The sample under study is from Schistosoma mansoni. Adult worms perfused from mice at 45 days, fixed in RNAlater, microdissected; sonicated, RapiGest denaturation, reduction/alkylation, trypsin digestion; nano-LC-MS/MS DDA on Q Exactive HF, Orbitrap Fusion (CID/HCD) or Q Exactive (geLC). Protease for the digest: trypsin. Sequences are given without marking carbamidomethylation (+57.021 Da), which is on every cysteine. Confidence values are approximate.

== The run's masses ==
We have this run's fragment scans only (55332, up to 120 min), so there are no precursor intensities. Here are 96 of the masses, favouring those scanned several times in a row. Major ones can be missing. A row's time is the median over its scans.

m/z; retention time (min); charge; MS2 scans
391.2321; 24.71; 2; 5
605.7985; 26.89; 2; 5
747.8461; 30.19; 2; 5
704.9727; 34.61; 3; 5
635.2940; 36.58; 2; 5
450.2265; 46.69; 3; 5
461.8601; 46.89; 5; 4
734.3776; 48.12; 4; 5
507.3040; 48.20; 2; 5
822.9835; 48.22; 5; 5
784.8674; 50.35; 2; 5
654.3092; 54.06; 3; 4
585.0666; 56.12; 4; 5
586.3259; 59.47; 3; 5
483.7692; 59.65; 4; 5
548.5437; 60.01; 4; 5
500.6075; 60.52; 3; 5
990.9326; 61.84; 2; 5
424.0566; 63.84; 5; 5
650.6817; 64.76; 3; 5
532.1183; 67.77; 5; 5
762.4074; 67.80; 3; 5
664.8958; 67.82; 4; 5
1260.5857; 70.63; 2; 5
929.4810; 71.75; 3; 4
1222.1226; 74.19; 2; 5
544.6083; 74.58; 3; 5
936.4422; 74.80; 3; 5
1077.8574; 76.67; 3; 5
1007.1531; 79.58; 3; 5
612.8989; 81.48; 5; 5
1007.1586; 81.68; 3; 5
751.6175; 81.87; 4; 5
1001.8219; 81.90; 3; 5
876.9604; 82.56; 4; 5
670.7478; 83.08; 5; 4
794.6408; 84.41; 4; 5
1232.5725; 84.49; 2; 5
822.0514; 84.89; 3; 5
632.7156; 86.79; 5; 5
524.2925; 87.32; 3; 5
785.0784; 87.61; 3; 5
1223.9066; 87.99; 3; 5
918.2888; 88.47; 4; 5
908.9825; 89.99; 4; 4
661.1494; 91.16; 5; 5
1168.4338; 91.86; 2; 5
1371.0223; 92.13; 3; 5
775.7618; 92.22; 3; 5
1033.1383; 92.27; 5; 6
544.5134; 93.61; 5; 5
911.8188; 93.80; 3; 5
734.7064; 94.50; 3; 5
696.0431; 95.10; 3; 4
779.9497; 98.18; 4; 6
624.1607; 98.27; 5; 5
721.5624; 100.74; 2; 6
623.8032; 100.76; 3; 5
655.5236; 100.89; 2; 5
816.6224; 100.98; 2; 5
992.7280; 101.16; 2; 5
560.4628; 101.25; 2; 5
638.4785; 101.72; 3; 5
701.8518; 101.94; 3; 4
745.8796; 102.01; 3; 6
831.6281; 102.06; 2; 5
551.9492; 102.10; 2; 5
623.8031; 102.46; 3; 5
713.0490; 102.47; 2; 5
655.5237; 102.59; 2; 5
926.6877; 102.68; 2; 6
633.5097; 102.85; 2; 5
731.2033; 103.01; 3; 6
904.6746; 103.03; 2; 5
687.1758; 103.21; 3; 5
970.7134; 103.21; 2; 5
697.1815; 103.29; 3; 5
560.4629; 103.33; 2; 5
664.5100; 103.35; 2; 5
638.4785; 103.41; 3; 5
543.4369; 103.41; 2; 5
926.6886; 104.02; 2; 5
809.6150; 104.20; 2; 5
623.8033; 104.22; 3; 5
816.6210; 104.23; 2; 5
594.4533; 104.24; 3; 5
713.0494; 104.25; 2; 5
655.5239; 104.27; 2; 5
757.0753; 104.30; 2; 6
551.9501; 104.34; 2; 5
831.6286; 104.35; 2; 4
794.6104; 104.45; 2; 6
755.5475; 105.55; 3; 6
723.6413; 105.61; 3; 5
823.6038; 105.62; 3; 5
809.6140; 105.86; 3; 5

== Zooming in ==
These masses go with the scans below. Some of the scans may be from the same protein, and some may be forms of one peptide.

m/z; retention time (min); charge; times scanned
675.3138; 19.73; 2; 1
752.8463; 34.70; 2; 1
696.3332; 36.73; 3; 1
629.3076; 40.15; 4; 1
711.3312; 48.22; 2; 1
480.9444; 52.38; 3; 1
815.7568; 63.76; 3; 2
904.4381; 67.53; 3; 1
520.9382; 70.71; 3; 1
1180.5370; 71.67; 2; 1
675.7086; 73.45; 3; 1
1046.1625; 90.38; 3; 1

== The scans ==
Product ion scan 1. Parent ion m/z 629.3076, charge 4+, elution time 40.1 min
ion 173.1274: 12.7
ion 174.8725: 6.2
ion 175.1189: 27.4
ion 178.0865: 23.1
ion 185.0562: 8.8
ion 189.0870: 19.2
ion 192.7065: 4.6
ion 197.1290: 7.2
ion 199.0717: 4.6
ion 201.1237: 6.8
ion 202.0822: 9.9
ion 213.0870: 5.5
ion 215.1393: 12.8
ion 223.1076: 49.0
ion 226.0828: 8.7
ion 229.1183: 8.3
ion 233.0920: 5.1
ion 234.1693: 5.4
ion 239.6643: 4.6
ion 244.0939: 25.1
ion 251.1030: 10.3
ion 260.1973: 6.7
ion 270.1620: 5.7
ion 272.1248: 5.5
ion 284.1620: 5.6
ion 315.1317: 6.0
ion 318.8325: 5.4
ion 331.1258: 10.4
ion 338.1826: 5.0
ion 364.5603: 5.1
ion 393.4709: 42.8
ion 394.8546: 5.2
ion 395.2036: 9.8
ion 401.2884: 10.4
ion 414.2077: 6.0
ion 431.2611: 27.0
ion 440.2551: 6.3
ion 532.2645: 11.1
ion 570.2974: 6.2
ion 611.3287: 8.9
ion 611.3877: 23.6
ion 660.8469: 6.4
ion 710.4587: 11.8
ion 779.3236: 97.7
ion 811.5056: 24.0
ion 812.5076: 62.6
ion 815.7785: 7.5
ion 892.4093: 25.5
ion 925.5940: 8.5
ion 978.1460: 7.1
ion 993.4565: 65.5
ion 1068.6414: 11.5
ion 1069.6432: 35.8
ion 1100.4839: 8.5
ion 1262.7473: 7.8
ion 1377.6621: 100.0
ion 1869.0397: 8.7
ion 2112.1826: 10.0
Rank 1: YSSNEVELSKPSSITISCHGYR
Est. probability: 90%
Other contenders: -
Annotated peaks: 173.1274 LS-CO internal | 175.1189 y1+ | 197.1290 IT-H2O internal | 201.1237 LS internal | 202.0822 SN internal | 215.1393 IT internal | 223.1076 a2+ | 226.0828 NE-H2O internal | 229.1183 EV internal | 233.0920 b2-H2O+ | 244.0939 NE internal | 251.1030 b2+ | 272.1248 PSS internal | 331.1258 SNE internal | 338.1826 y2+ | 395.2036 y3+ | 532.2645 y4+ | 779.3236 y6+ | 892.4093 y7+ | 993.4565 y8+ | 1377.6621 y12+

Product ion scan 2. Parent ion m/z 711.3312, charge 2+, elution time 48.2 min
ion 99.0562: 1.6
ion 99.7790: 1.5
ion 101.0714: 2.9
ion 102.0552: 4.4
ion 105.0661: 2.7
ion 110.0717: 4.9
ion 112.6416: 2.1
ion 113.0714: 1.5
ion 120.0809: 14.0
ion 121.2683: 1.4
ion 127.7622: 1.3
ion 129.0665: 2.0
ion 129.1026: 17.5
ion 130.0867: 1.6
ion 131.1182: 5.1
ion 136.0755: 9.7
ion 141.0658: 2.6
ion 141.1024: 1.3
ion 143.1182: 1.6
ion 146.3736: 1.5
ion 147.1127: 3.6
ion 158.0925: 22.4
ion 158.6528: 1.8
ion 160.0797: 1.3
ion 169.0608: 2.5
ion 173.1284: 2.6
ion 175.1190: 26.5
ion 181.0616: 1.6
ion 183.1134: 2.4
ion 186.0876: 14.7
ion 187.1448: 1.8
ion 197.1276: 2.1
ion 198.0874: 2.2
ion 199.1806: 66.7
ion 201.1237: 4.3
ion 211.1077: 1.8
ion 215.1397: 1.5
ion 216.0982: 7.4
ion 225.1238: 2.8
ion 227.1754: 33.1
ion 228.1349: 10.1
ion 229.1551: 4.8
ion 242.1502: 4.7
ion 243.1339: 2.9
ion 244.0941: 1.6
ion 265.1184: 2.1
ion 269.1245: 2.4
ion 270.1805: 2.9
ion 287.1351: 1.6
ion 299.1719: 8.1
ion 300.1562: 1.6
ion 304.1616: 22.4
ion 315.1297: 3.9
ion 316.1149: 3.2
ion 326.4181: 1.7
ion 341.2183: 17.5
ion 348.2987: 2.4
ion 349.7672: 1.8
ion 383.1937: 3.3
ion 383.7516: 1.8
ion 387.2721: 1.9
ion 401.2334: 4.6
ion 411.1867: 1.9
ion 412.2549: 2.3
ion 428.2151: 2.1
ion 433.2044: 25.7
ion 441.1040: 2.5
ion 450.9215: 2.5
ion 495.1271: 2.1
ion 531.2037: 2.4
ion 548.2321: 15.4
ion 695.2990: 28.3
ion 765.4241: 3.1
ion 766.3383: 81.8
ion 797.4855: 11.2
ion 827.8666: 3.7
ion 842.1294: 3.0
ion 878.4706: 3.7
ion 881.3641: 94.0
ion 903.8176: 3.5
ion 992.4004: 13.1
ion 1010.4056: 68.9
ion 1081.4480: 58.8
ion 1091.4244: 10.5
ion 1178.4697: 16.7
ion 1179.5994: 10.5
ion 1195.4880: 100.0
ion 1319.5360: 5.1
Rank 1: LLNAEDAFDEER
Est. probability: 99%
Other contenders: -
Annotated peaks: 102.0552 immonium E | 120.0809 immonium F | 158.0925 y1-NH3+ | 175.1190 y1+ | 186.0876 NA internal | 199.1806 a2+ | 227.1754 b2+ | 228.1349 LN internal | 287.1351 y2-NH3+ | 299.1719 LNA internal | 304.1616 y2+ | 315.1297 NAE internal | 316.1149 AED internal | 341.2183 b3+ | 412.2549 b4+ | 428.2151 LNAE internal | 433.2044 y3+ | 531.2037 y4-NH3+ | 548.2321 y4+ | 695.2990 y5+ | 766.3383 y6+ | 881.3641 y7+ | 992.4004 y8-H2O+ | 1010.4056 y8+ | 1081.4480 y9+ | 1178.4697 y10-NH3+ | 1195.4880 y10+

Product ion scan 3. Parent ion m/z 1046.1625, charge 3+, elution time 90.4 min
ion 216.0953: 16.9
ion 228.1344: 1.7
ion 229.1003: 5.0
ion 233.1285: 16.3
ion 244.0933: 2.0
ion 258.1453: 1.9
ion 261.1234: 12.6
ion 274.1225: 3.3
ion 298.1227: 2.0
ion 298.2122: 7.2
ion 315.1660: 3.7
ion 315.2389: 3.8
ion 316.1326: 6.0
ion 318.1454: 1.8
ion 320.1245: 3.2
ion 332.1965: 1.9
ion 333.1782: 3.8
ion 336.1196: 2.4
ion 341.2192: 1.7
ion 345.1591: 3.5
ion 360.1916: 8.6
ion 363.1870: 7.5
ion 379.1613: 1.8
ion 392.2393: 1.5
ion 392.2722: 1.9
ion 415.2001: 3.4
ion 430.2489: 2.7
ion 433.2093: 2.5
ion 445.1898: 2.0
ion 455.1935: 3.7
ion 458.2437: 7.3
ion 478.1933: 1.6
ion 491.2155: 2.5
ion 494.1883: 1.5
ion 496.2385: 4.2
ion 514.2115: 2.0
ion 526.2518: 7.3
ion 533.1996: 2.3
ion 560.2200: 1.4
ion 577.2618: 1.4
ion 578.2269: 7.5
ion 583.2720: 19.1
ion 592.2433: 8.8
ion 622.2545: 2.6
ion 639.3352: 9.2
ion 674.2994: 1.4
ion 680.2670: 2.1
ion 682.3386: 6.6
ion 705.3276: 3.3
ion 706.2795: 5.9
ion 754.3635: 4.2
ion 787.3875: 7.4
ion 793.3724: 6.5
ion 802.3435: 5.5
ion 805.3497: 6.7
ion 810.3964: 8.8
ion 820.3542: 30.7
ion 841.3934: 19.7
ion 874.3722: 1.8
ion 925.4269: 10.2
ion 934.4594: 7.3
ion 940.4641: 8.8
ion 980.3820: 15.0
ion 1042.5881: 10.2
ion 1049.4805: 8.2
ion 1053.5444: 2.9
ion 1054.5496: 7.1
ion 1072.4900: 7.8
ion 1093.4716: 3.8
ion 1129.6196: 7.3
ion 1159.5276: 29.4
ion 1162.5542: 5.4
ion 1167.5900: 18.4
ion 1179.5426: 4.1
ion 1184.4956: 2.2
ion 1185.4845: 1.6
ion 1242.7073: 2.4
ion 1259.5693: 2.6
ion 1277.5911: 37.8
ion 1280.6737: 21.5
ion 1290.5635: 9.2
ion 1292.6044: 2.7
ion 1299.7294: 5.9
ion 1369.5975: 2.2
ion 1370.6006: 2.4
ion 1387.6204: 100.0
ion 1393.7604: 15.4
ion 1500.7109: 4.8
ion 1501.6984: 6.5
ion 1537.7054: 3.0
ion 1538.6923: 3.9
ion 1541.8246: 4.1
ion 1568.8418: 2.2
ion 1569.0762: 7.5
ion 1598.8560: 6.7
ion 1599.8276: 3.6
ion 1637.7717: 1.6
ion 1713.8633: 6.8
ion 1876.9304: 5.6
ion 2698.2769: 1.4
Rank 1: ALLCPTMFDLDPYVIPMSFDQVSYEGK
Est. probability: 99%
Other contenders: -
Annotated peaks: 228.1344 QV internal | 229.1003 PM internal | 233.1285 PY-CO internal | 244.0933 DQ internal | 261.1234 PY internal | 274.1225 LC internal | 298.1227 PMS-H2O internal | 298.2122 b3+ | 315.1660 y3-H2O+ | 316.1326 PMS internal | 333.1782 y3+ | 360.1916 PYV internal | 430.2489 a4+ | 458.2437 b4+ | 478.1933 SFDQ internal | 491.2155 FDLD internal | 496.2385 y4+ | 578.2269 PMSFD internal | 583.2720 y5+ | 592.2433 PTMFD internal | 682.3386 y6+ | 705.3276 PTMFDL internal | 787.3875 b7+ | 793.3724 y7-NH3+ | 810.3964 y7+ | 925.4269 y8+ | 934.4594 b8+ | 1049.4805 b9+ | 1072.4900 y9+ | 1159.5276 y10+ | 1162.5542 b10+ | 1259.5693 b11-H2O+ | 1277.5911 b11+ | 1290.5635 y11+ | 1369.5975 y12-H2O+ | 1370.6006 y12-NH3+ | 1387.6204 y12+ | 1500.7109 y13+ | 1537.7054 b13+
Looks chimeric with: SQYDGFLLNLVSDLYSEK, 2+, precursor 1046.02. Ions: 363.1870 y3+ | 379.1613 b3+ | 494.1883 b4+ | 526.2518 y4+ | 639.3352 y5+ | 754.3635 y6+ | 841.3934 y7+ | 940.4641 y8+ | 1053.5444 y9+ | 1167.5900 y10+ | 1280.6737 y11+ | 1393.7604 y12+

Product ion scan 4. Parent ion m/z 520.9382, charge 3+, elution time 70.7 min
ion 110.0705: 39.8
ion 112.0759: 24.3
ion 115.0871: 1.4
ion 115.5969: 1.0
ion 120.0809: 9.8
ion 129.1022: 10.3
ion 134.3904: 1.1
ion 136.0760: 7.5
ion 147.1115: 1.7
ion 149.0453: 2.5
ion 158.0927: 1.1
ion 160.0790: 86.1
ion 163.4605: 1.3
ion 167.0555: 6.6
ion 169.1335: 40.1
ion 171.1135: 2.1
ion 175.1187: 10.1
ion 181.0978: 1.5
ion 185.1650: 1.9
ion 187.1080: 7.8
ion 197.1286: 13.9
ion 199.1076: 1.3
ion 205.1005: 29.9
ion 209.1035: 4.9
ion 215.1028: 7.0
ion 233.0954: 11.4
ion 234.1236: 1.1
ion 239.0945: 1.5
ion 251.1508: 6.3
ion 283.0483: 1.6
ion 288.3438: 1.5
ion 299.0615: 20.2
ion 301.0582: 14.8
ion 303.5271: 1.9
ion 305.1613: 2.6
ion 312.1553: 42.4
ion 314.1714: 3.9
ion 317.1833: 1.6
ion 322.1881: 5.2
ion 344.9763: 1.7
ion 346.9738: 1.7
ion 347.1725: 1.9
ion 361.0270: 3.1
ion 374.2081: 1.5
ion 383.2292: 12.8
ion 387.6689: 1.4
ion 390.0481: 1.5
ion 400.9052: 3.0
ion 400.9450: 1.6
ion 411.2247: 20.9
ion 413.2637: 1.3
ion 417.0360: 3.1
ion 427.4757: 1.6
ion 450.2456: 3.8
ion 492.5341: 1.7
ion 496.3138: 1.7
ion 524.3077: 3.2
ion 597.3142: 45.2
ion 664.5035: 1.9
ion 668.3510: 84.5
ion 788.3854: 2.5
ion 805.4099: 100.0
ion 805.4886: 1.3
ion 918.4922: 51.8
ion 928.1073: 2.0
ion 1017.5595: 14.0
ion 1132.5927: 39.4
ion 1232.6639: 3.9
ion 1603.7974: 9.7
Rank 1: MTPVDVLHAFQFR
Est. probability: 99%
Other contenders: -
Annotated peaks: 110.0705 immonium H | 120.0809 immonium F | 158.0927 y1-NH3+ | 169.1335 PV-CO internal | 171.1135 TP-CO internal | 175.1187 y1+ | 181.0978 TP-H2O internal | 187.1080 VD-CO internal | 197.1286 PV internal | 199.1076 TP internal | 205.1005 a2+ | 209.1035 HA internal | 215.1028 VD internal | 233.0954 b2+ | 251.1508 LH internal | 305.1613 y2-NH3+ | 312.1553 PVD internal | 314.1714 VDV internal | 322.1881 y2+ | 347.1725 AFQ internal | 411.2247 y10+++ | 450.2456 y3+ | 524.3077 PVDVL internal | 597.3142 y4+ | 668.3510 y5+ | 788.3854 y6-NH3+ | 805.4099 y6+ | 918.4922 y7+ | 1017.5595 y8+ | 1132.5927 y9+

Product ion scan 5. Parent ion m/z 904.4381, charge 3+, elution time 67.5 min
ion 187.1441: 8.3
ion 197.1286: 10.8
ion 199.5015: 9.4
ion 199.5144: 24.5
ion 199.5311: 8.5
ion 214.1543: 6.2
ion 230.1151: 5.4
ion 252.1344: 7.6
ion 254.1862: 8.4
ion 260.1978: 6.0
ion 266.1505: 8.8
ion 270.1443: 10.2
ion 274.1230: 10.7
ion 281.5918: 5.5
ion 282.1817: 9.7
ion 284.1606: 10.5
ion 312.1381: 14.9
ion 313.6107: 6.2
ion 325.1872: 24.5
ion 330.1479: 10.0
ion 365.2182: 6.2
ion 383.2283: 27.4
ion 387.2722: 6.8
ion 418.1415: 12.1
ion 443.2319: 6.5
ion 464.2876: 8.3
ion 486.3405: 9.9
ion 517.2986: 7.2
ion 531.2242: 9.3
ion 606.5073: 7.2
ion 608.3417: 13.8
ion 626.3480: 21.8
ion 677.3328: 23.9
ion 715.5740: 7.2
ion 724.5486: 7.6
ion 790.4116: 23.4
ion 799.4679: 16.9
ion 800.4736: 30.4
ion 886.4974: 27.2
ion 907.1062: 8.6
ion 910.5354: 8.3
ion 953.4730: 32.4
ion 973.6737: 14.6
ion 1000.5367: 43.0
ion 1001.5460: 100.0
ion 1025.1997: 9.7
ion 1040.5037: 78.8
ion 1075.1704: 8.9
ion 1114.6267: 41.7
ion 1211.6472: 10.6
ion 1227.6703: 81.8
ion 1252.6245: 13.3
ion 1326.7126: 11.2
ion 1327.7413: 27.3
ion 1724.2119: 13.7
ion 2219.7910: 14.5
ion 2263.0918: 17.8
Rank 1: LTQPSVPMTICSENLSYLCEQIK
Est. probability: 90%
Other contenders: -
Annotated peaks: 187.1441 a2+ | 197.1286 b2-H2O+ | 260.1978 y2+ | 266.1505 PSV-H2O internal | 284.1606 PSV internal | 312.1381 PMT-H2O internal | 325.1872 b3-H2O+ | 330.1479 PMT internal | 418.1415 CEQ internal | 443.2319 PMTI internal | 517.2986 y4+ | 531.2242 LCEQ internal | 608.3417 b6-H2O+ | 626.3480 b6+ | 677.3328 y5+ | 790.4116 y6+ | 953.4730 y7+ | 1040.5037 y8+

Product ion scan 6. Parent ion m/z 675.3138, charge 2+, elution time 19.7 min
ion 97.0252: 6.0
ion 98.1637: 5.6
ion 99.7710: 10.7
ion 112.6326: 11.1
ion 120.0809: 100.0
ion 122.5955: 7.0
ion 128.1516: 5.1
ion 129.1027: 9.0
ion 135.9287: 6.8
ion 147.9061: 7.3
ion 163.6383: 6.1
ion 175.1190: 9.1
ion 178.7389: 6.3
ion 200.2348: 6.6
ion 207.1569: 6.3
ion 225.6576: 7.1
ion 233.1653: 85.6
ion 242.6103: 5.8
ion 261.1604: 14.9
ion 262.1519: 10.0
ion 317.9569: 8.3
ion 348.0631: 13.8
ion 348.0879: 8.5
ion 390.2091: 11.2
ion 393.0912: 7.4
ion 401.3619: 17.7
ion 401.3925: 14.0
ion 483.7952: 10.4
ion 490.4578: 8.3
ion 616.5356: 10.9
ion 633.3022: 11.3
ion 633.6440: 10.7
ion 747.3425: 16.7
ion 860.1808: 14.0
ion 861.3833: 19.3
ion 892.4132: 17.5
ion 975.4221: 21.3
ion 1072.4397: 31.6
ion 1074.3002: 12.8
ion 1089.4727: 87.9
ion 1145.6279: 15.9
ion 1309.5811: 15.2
Rank 1: FINNNNQDQSR
Est. probability: 99%
Other contenders: -
Annotated peaks: 120.0809 immonium F | 175.1190 y1+ | 233.1653 a2+ | 261.1604 b2+ | 262.1519 y2+ | 390.2091 y3+ | 633.3022 y5+ | 747.3425 y6+ | 861.3833 y7+ | 975.4221 y8+ | 1072.4397 y9-NH3+ | 1089.4727 y9+

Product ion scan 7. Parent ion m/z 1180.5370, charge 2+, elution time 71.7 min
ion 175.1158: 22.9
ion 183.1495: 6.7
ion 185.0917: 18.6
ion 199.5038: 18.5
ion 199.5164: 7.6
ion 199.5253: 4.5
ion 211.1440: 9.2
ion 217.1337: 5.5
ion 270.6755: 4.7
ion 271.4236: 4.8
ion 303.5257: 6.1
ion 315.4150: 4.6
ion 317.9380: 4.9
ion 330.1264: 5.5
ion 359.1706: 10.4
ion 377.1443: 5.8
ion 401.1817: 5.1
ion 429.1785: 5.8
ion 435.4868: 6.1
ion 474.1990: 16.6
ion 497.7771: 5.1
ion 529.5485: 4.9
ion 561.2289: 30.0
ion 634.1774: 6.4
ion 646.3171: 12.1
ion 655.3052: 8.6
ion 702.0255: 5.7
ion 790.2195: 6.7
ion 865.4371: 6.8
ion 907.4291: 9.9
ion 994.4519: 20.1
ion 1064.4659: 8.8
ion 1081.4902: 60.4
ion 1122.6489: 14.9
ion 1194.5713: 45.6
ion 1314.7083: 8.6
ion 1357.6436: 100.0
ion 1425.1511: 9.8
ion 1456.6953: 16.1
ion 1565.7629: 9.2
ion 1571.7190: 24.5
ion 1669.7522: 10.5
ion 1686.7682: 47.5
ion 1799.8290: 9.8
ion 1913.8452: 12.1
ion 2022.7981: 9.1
Rank 1: SPFNDIDDVYLSSNFNELDR
Est. probability: 99%
Other contenders: -
Annotated peaks: 175.1158 y1+ | 185.0917 b2+ | 330.1264 DDV internal | 359.1706 PFN internal | 377.1443 FND internal | 429.1785 b4-NH3+ | 474.1990 PFND internal | 561.2289 b5+ | 646.3171 y5+ | 907.4291 y7+ | 994.4519 y8+ | 1064.4659 y9-NH3+ | 1081.4902 y9+ | 1194.5713 y10+ | 1357.6436 y11+ | 1456.6953 y12+ | 1571.7190 y13+ | 1669.7522 y14-NH3+ | 1686.7682 y14+ | 1799.8290 y15+

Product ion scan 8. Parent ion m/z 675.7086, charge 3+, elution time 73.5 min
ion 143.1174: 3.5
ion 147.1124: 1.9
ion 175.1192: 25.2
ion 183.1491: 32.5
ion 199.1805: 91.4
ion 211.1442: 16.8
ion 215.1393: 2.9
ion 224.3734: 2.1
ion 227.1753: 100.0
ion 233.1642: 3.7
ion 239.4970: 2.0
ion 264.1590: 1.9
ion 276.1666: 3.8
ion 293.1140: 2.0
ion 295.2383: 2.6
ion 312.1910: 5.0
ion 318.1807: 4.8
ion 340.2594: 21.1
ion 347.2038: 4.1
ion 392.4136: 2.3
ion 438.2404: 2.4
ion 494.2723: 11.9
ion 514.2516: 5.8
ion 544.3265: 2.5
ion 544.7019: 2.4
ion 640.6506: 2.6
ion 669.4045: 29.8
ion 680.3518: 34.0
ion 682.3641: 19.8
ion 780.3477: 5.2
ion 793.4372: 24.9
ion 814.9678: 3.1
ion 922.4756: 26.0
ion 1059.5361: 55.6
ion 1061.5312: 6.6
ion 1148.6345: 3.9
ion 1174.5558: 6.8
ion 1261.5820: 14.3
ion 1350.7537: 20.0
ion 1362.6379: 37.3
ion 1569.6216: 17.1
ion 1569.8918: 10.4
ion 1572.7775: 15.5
Rank 1: LLIIPLTSDHEIWFATR
Est. probability: 99%
Other contenders: -
Annotated peaks: 175.1192 y1+ | 183.1491 IP-CO internal | 199.1805 a2+ | 211.1442 IP internal | 215.1393 LT internal | 227.1753 b2+ | 276.1666 y2+ | 312.1910 PLT internal | 340.2594 b3+ | 347.2038 y3+ | 494.2723 y4+ | 514.2516 PLTSD internal | 680.3518 y5+ | 793.4372 y6+ | 922.4756 y7+ | 1059.5361 y8+ | 1174.5558 y9+ | 1362.6379 y11+ | 1572.7775 y13+

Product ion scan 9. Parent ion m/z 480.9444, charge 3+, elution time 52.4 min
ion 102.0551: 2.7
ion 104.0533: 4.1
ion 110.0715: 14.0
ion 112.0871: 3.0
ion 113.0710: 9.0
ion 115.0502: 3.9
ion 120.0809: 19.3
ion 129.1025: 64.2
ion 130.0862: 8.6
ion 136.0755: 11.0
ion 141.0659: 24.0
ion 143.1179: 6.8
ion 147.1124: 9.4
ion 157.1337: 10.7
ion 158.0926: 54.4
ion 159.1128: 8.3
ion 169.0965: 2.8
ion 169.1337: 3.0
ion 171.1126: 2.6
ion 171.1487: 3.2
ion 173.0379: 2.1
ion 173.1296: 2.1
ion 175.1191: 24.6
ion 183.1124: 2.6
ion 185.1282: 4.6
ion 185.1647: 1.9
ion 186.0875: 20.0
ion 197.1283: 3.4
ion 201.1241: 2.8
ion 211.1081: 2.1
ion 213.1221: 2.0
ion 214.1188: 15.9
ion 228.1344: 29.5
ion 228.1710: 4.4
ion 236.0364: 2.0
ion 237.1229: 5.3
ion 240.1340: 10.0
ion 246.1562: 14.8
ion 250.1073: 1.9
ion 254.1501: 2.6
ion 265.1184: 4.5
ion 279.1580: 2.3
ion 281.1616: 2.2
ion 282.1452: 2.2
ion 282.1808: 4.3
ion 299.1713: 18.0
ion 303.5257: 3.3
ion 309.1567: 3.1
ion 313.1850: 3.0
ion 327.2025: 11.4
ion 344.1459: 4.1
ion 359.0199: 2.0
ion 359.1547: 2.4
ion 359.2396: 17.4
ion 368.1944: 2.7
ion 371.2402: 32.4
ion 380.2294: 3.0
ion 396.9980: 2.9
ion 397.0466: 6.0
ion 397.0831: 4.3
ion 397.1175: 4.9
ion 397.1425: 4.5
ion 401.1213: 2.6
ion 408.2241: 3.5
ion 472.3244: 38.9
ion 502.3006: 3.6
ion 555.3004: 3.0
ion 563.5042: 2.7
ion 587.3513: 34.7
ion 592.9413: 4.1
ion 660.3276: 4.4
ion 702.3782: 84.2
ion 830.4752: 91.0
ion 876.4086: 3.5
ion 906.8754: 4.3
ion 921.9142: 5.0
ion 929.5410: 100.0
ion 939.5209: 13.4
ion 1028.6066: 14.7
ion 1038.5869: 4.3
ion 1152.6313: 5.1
Rank 1: NALNVVKDDLLAR
Est. probability: 99%
Other contenders: -
Annotated peaks: 112.0871 immonium R-NH3 | 157.1337 AL-CO internal | 158.0926 a2+ | 175.1191 y1+ | 185.1282 AL internal | 186.0875 b2+ | 214.1188 NV internal | 228.1344 LN internal | 228.1710 VK internal | 246.1562 y2+ | 281.1616 b3-H2O+ | 282.1452 b3-NH3+ | 299.1713 b3+ | 313.1850 NVV internal | 327.2025 LNV internal | 344.1459 DDL internal | 359.1547 KDD internal | 359.2396 y3+ | 472.3244 y4+ | 587.3513 y5+ | 702.3782 y6+ | 830.4752 y7+ | 929.5410 y8+ | 1028.6066 y9+

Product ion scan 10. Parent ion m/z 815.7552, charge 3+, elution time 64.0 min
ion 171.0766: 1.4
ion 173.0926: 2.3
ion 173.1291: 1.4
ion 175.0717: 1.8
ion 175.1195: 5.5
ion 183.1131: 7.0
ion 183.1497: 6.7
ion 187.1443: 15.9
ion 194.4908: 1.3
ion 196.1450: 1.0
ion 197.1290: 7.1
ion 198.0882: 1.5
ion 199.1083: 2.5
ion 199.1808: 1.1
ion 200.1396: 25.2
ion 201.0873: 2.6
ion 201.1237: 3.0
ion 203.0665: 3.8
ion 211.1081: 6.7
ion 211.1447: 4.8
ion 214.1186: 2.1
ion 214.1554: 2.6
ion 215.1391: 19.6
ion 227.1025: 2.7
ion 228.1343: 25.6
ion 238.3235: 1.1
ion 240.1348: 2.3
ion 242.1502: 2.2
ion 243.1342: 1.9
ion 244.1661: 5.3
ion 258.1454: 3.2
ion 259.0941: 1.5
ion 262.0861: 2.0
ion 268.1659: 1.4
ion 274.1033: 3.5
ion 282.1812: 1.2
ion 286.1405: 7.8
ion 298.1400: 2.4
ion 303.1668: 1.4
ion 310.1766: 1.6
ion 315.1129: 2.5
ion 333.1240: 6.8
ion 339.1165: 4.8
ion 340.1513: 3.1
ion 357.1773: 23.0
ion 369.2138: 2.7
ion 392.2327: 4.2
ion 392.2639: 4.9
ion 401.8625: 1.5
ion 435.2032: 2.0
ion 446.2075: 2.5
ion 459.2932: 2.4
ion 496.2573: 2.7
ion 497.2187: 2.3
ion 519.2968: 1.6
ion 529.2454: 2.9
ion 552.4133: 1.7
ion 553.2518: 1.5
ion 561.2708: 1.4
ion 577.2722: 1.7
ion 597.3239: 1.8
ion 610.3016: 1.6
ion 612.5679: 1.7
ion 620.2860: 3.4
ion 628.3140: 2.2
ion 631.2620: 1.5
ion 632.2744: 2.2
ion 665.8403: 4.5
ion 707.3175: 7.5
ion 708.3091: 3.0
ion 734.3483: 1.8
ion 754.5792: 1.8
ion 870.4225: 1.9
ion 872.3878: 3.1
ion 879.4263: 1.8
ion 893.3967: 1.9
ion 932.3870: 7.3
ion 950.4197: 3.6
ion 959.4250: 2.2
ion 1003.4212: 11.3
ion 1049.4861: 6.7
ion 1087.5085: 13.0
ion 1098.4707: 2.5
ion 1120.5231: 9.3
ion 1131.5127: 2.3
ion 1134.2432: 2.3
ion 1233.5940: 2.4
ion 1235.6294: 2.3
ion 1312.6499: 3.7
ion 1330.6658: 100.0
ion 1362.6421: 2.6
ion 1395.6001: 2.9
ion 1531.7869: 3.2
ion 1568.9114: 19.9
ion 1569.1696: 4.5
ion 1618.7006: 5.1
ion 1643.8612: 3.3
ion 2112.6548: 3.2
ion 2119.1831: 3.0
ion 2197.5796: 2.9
Rank 1: NLEICTALTVPIASLDCDSKPK
Est. probability: 90%
Other contenders: -
Annotated peaks: 173.0926 TA internal | 173.1291 TV-CO internal | 175.0717 DS-CO internal | 183.1131 TV-H2O internal | 183.1497 PI-CO internal | 187.1443 LT-CO internal | 197.1290 VP internal | 200.1396 a2+ | 201.1237 TV internal | 203.0665 DS internal | 211.1081 b2-NH3+ | 211.1447 PI internal | 215.1391 LT internal | 228.1343 b2+ | 243.1342 LE internal | 244.1661 y2+ | 262.0861 CT internal | 282.1812 PIA internal | 315.1129 CTA-H2O internal | 333.1240 CTA internal | 340.1513 b3-NH3+ | 357.1773 b3+ | 369.2138 PIAS internal | 446.2075 ICTA internal | 459.2932 y4+ | 597.3239 PIASLD internal | 665.8403 y12++ | 734.3483 y6+ | 1049.4861 y9+ | 1120.5231 y10+ | 1233.5940 y11+ | 1312.6499 y12-H2O+ | 1330.6658 y12+ | 1643.8612 y15+

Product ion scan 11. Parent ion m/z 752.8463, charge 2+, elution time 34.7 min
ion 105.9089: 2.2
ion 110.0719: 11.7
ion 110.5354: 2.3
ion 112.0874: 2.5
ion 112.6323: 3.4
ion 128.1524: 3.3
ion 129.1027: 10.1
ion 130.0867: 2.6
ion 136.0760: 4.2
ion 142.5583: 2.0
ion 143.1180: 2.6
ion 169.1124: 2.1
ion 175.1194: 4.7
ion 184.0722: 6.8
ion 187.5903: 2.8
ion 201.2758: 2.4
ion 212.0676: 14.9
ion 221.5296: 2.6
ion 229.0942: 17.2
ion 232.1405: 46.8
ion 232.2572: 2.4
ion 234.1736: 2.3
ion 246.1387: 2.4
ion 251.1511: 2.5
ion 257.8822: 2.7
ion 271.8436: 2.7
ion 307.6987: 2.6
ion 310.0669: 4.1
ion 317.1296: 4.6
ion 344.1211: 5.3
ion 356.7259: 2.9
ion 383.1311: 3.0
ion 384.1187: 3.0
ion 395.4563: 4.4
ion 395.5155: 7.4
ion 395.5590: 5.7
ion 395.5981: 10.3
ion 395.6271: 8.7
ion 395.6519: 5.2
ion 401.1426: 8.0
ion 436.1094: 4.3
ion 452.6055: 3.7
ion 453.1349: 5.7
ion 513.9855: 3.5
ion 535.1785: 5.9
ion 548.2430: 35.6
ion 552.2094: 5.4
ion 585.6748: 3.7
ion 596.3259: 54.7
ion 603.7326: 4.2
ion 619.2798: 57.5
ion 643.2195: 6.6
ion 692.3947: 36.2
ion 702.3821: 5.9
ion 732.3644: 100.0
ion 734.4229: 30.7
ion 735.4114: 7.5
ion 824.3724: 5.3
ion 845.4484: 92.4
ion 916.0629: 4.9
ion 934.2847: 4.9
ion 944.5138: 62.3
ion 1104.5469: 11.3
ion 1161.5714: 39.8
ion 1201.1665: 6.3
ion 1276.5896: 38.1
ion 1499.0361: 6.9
Rank 1: NNDGCVILASNDGR
Est. probability: 99%
Other contenders: -
Annotated peaks: 112.0874 immonium R-NH3 | 175.1194 y1+ | 212.0676 b2-NH3+ | 229.0942 b2+ | 232.1405 y2+ | 317.1296 GCV internal | 344.1211 b3+ | 383.1311 b4-H2O+ | 384.1187 b4-NH3+ | 401.1426 b4+ | 548.2430 y5+ | 619.2798 y6+ | 643.2195 b6-NH3+ | 732.3644 y7+ | 845.4484 y8+ | 944.5138 y9+ | 1104.5469 y10+ | 1161.5714 y11+ | 1276.5896 y12+

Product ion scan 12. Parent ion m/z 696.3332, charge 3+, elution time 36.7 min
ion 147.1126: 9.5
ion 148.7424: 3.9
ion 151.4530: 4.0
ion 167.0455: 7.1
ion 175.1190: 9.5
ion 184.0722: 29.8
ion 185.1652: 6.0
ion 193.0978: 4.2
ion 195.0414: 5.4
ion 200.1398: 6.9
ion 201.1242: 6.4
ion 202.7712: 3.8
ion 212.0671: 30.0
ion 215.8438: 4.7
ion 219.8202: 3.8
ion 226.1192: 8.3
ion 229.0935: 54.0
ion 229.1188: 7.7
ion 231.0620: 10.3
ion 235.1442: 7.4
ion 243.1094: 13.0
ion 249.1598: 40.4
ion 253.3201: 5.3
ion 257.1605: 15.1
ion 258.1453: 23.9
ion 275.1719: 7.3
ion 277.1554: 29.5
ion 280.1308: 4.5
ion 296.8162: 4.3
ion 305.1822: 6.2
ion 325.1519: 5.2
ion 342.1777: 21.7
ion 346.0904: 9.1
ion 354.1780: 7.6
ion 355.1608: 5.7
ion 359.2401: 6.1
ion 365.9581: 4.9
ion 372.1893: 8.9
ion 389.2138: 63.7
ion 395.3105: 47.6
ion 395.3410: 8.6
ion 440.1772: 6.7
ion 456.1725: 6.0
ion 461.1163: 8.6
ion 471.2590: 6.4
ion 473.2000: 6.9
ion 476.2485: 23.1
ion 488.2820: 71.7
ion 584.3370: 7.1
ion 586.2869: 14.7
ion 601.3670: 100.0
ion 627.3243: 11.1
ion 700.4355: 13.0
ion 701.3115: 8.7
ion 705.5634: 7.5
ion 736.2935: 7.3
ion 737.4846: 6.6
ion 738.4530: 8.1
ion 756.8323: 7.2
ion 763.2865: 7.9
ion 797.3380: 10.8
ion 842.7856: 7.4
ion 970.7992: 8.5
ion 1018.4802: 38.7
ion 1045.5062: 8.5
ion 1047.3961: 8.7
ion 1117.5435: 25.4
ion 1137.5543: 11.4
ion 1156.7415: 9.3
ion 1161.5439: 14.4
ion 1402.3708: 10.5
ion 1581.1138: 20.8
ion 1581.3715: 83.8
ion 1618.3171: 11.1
Rank 1: NNIDNKDIDDDDVIVNQK
Est. probability: 99%
Other contenders: -
Annotated peaks: 147.1126 y1+ | 212.0671 b2-NH3+ | 229.0935 b2+ | 257.1605 y2-H2O+ | 258.1453 y2-NH3+ | 275.1719 y2+ | 325.1519 b3-NH3+ | 342.1777 b3+ | 346.0904 DDD internal | 372.1893 y3-NH3+ | 389.2138 y3+ | 440.1772 b4-NH3+ | 461.1163 DDDD internal | 471.2590 y4-NH3+ | 473.2000 DNKD internal | 488.2820 y4+ | 584.3370 y5-NH3+ | 601.3670 y5+ | 700.4355 y6+ | 797.3380 b7-NH3+ | 1045.5062 y9+

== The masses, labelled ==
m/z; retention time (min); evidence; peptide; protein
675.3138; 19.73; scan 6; FINNNNQDQSR; Homeobox protein six-related (A0A3Q0KVJ6)
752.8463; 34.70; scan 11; NNDGCVILASNDGR; Homeobox protein six-related (A0A3Q0KVJ6)
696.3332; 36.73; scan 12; NNIDNKDIDDDDVIVNQK; Homeobox protein six-related (A0A3Q0KVJ6)
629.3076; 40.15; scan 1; YSSNEVELSKPSSITISCHGYR; Homeobox protein six-related (A0A3Q0KVJ6)
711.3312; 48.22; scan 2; LLNAEDAFDEER; Homeobox protein six-related (A0A3Q0KVJ6)
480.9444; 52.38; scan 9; NALNVVKDDLLAR; Homeobox protein six-related (A0A3Q0KVJ6)
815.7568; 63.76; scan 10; NLEICTALTVPIASLDCDSKPK; Homeobox protein six-related (A0A3Q0KVJ6)
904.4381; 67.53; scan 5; LTQPSVPMTICSENLSYLCEQIK; Amidase (O02034)
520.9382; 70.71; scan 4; MTPVDVLHAFQFR; Amidase (O02034)
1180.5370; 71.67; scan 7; SPFNDIDDVYLSSNFNELDR; Homeobox protein six-related (A0A3Q0KVJ6)
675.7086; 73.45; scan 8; LLIIPLTSDHEIWFATR; Homeobox protein six-related (A0A3Q0KVJ6)
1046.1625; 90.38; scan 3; ALLCPTMFDLDPYVIPMSFDQVSYEGK; Amidase (O02034)

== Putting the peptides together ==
- Scans 1, 2, 6, 7, 8, 9, 10, 11 and 12: 9 peptides of Homeobox protein six-related (A0A3Q0KVJ6). These scans cover residues 30-49, 140-151, 216-226, 345-357, 599-620, 726-739, 979-996, 1053-1069 and 1085-1106 of its 1193 residues.
- Scans 3, 4 and 5: 3 peptides of Amidase (O02034). These scans cover residues 81-103, 107-119 and 321-347 of its 691 residues.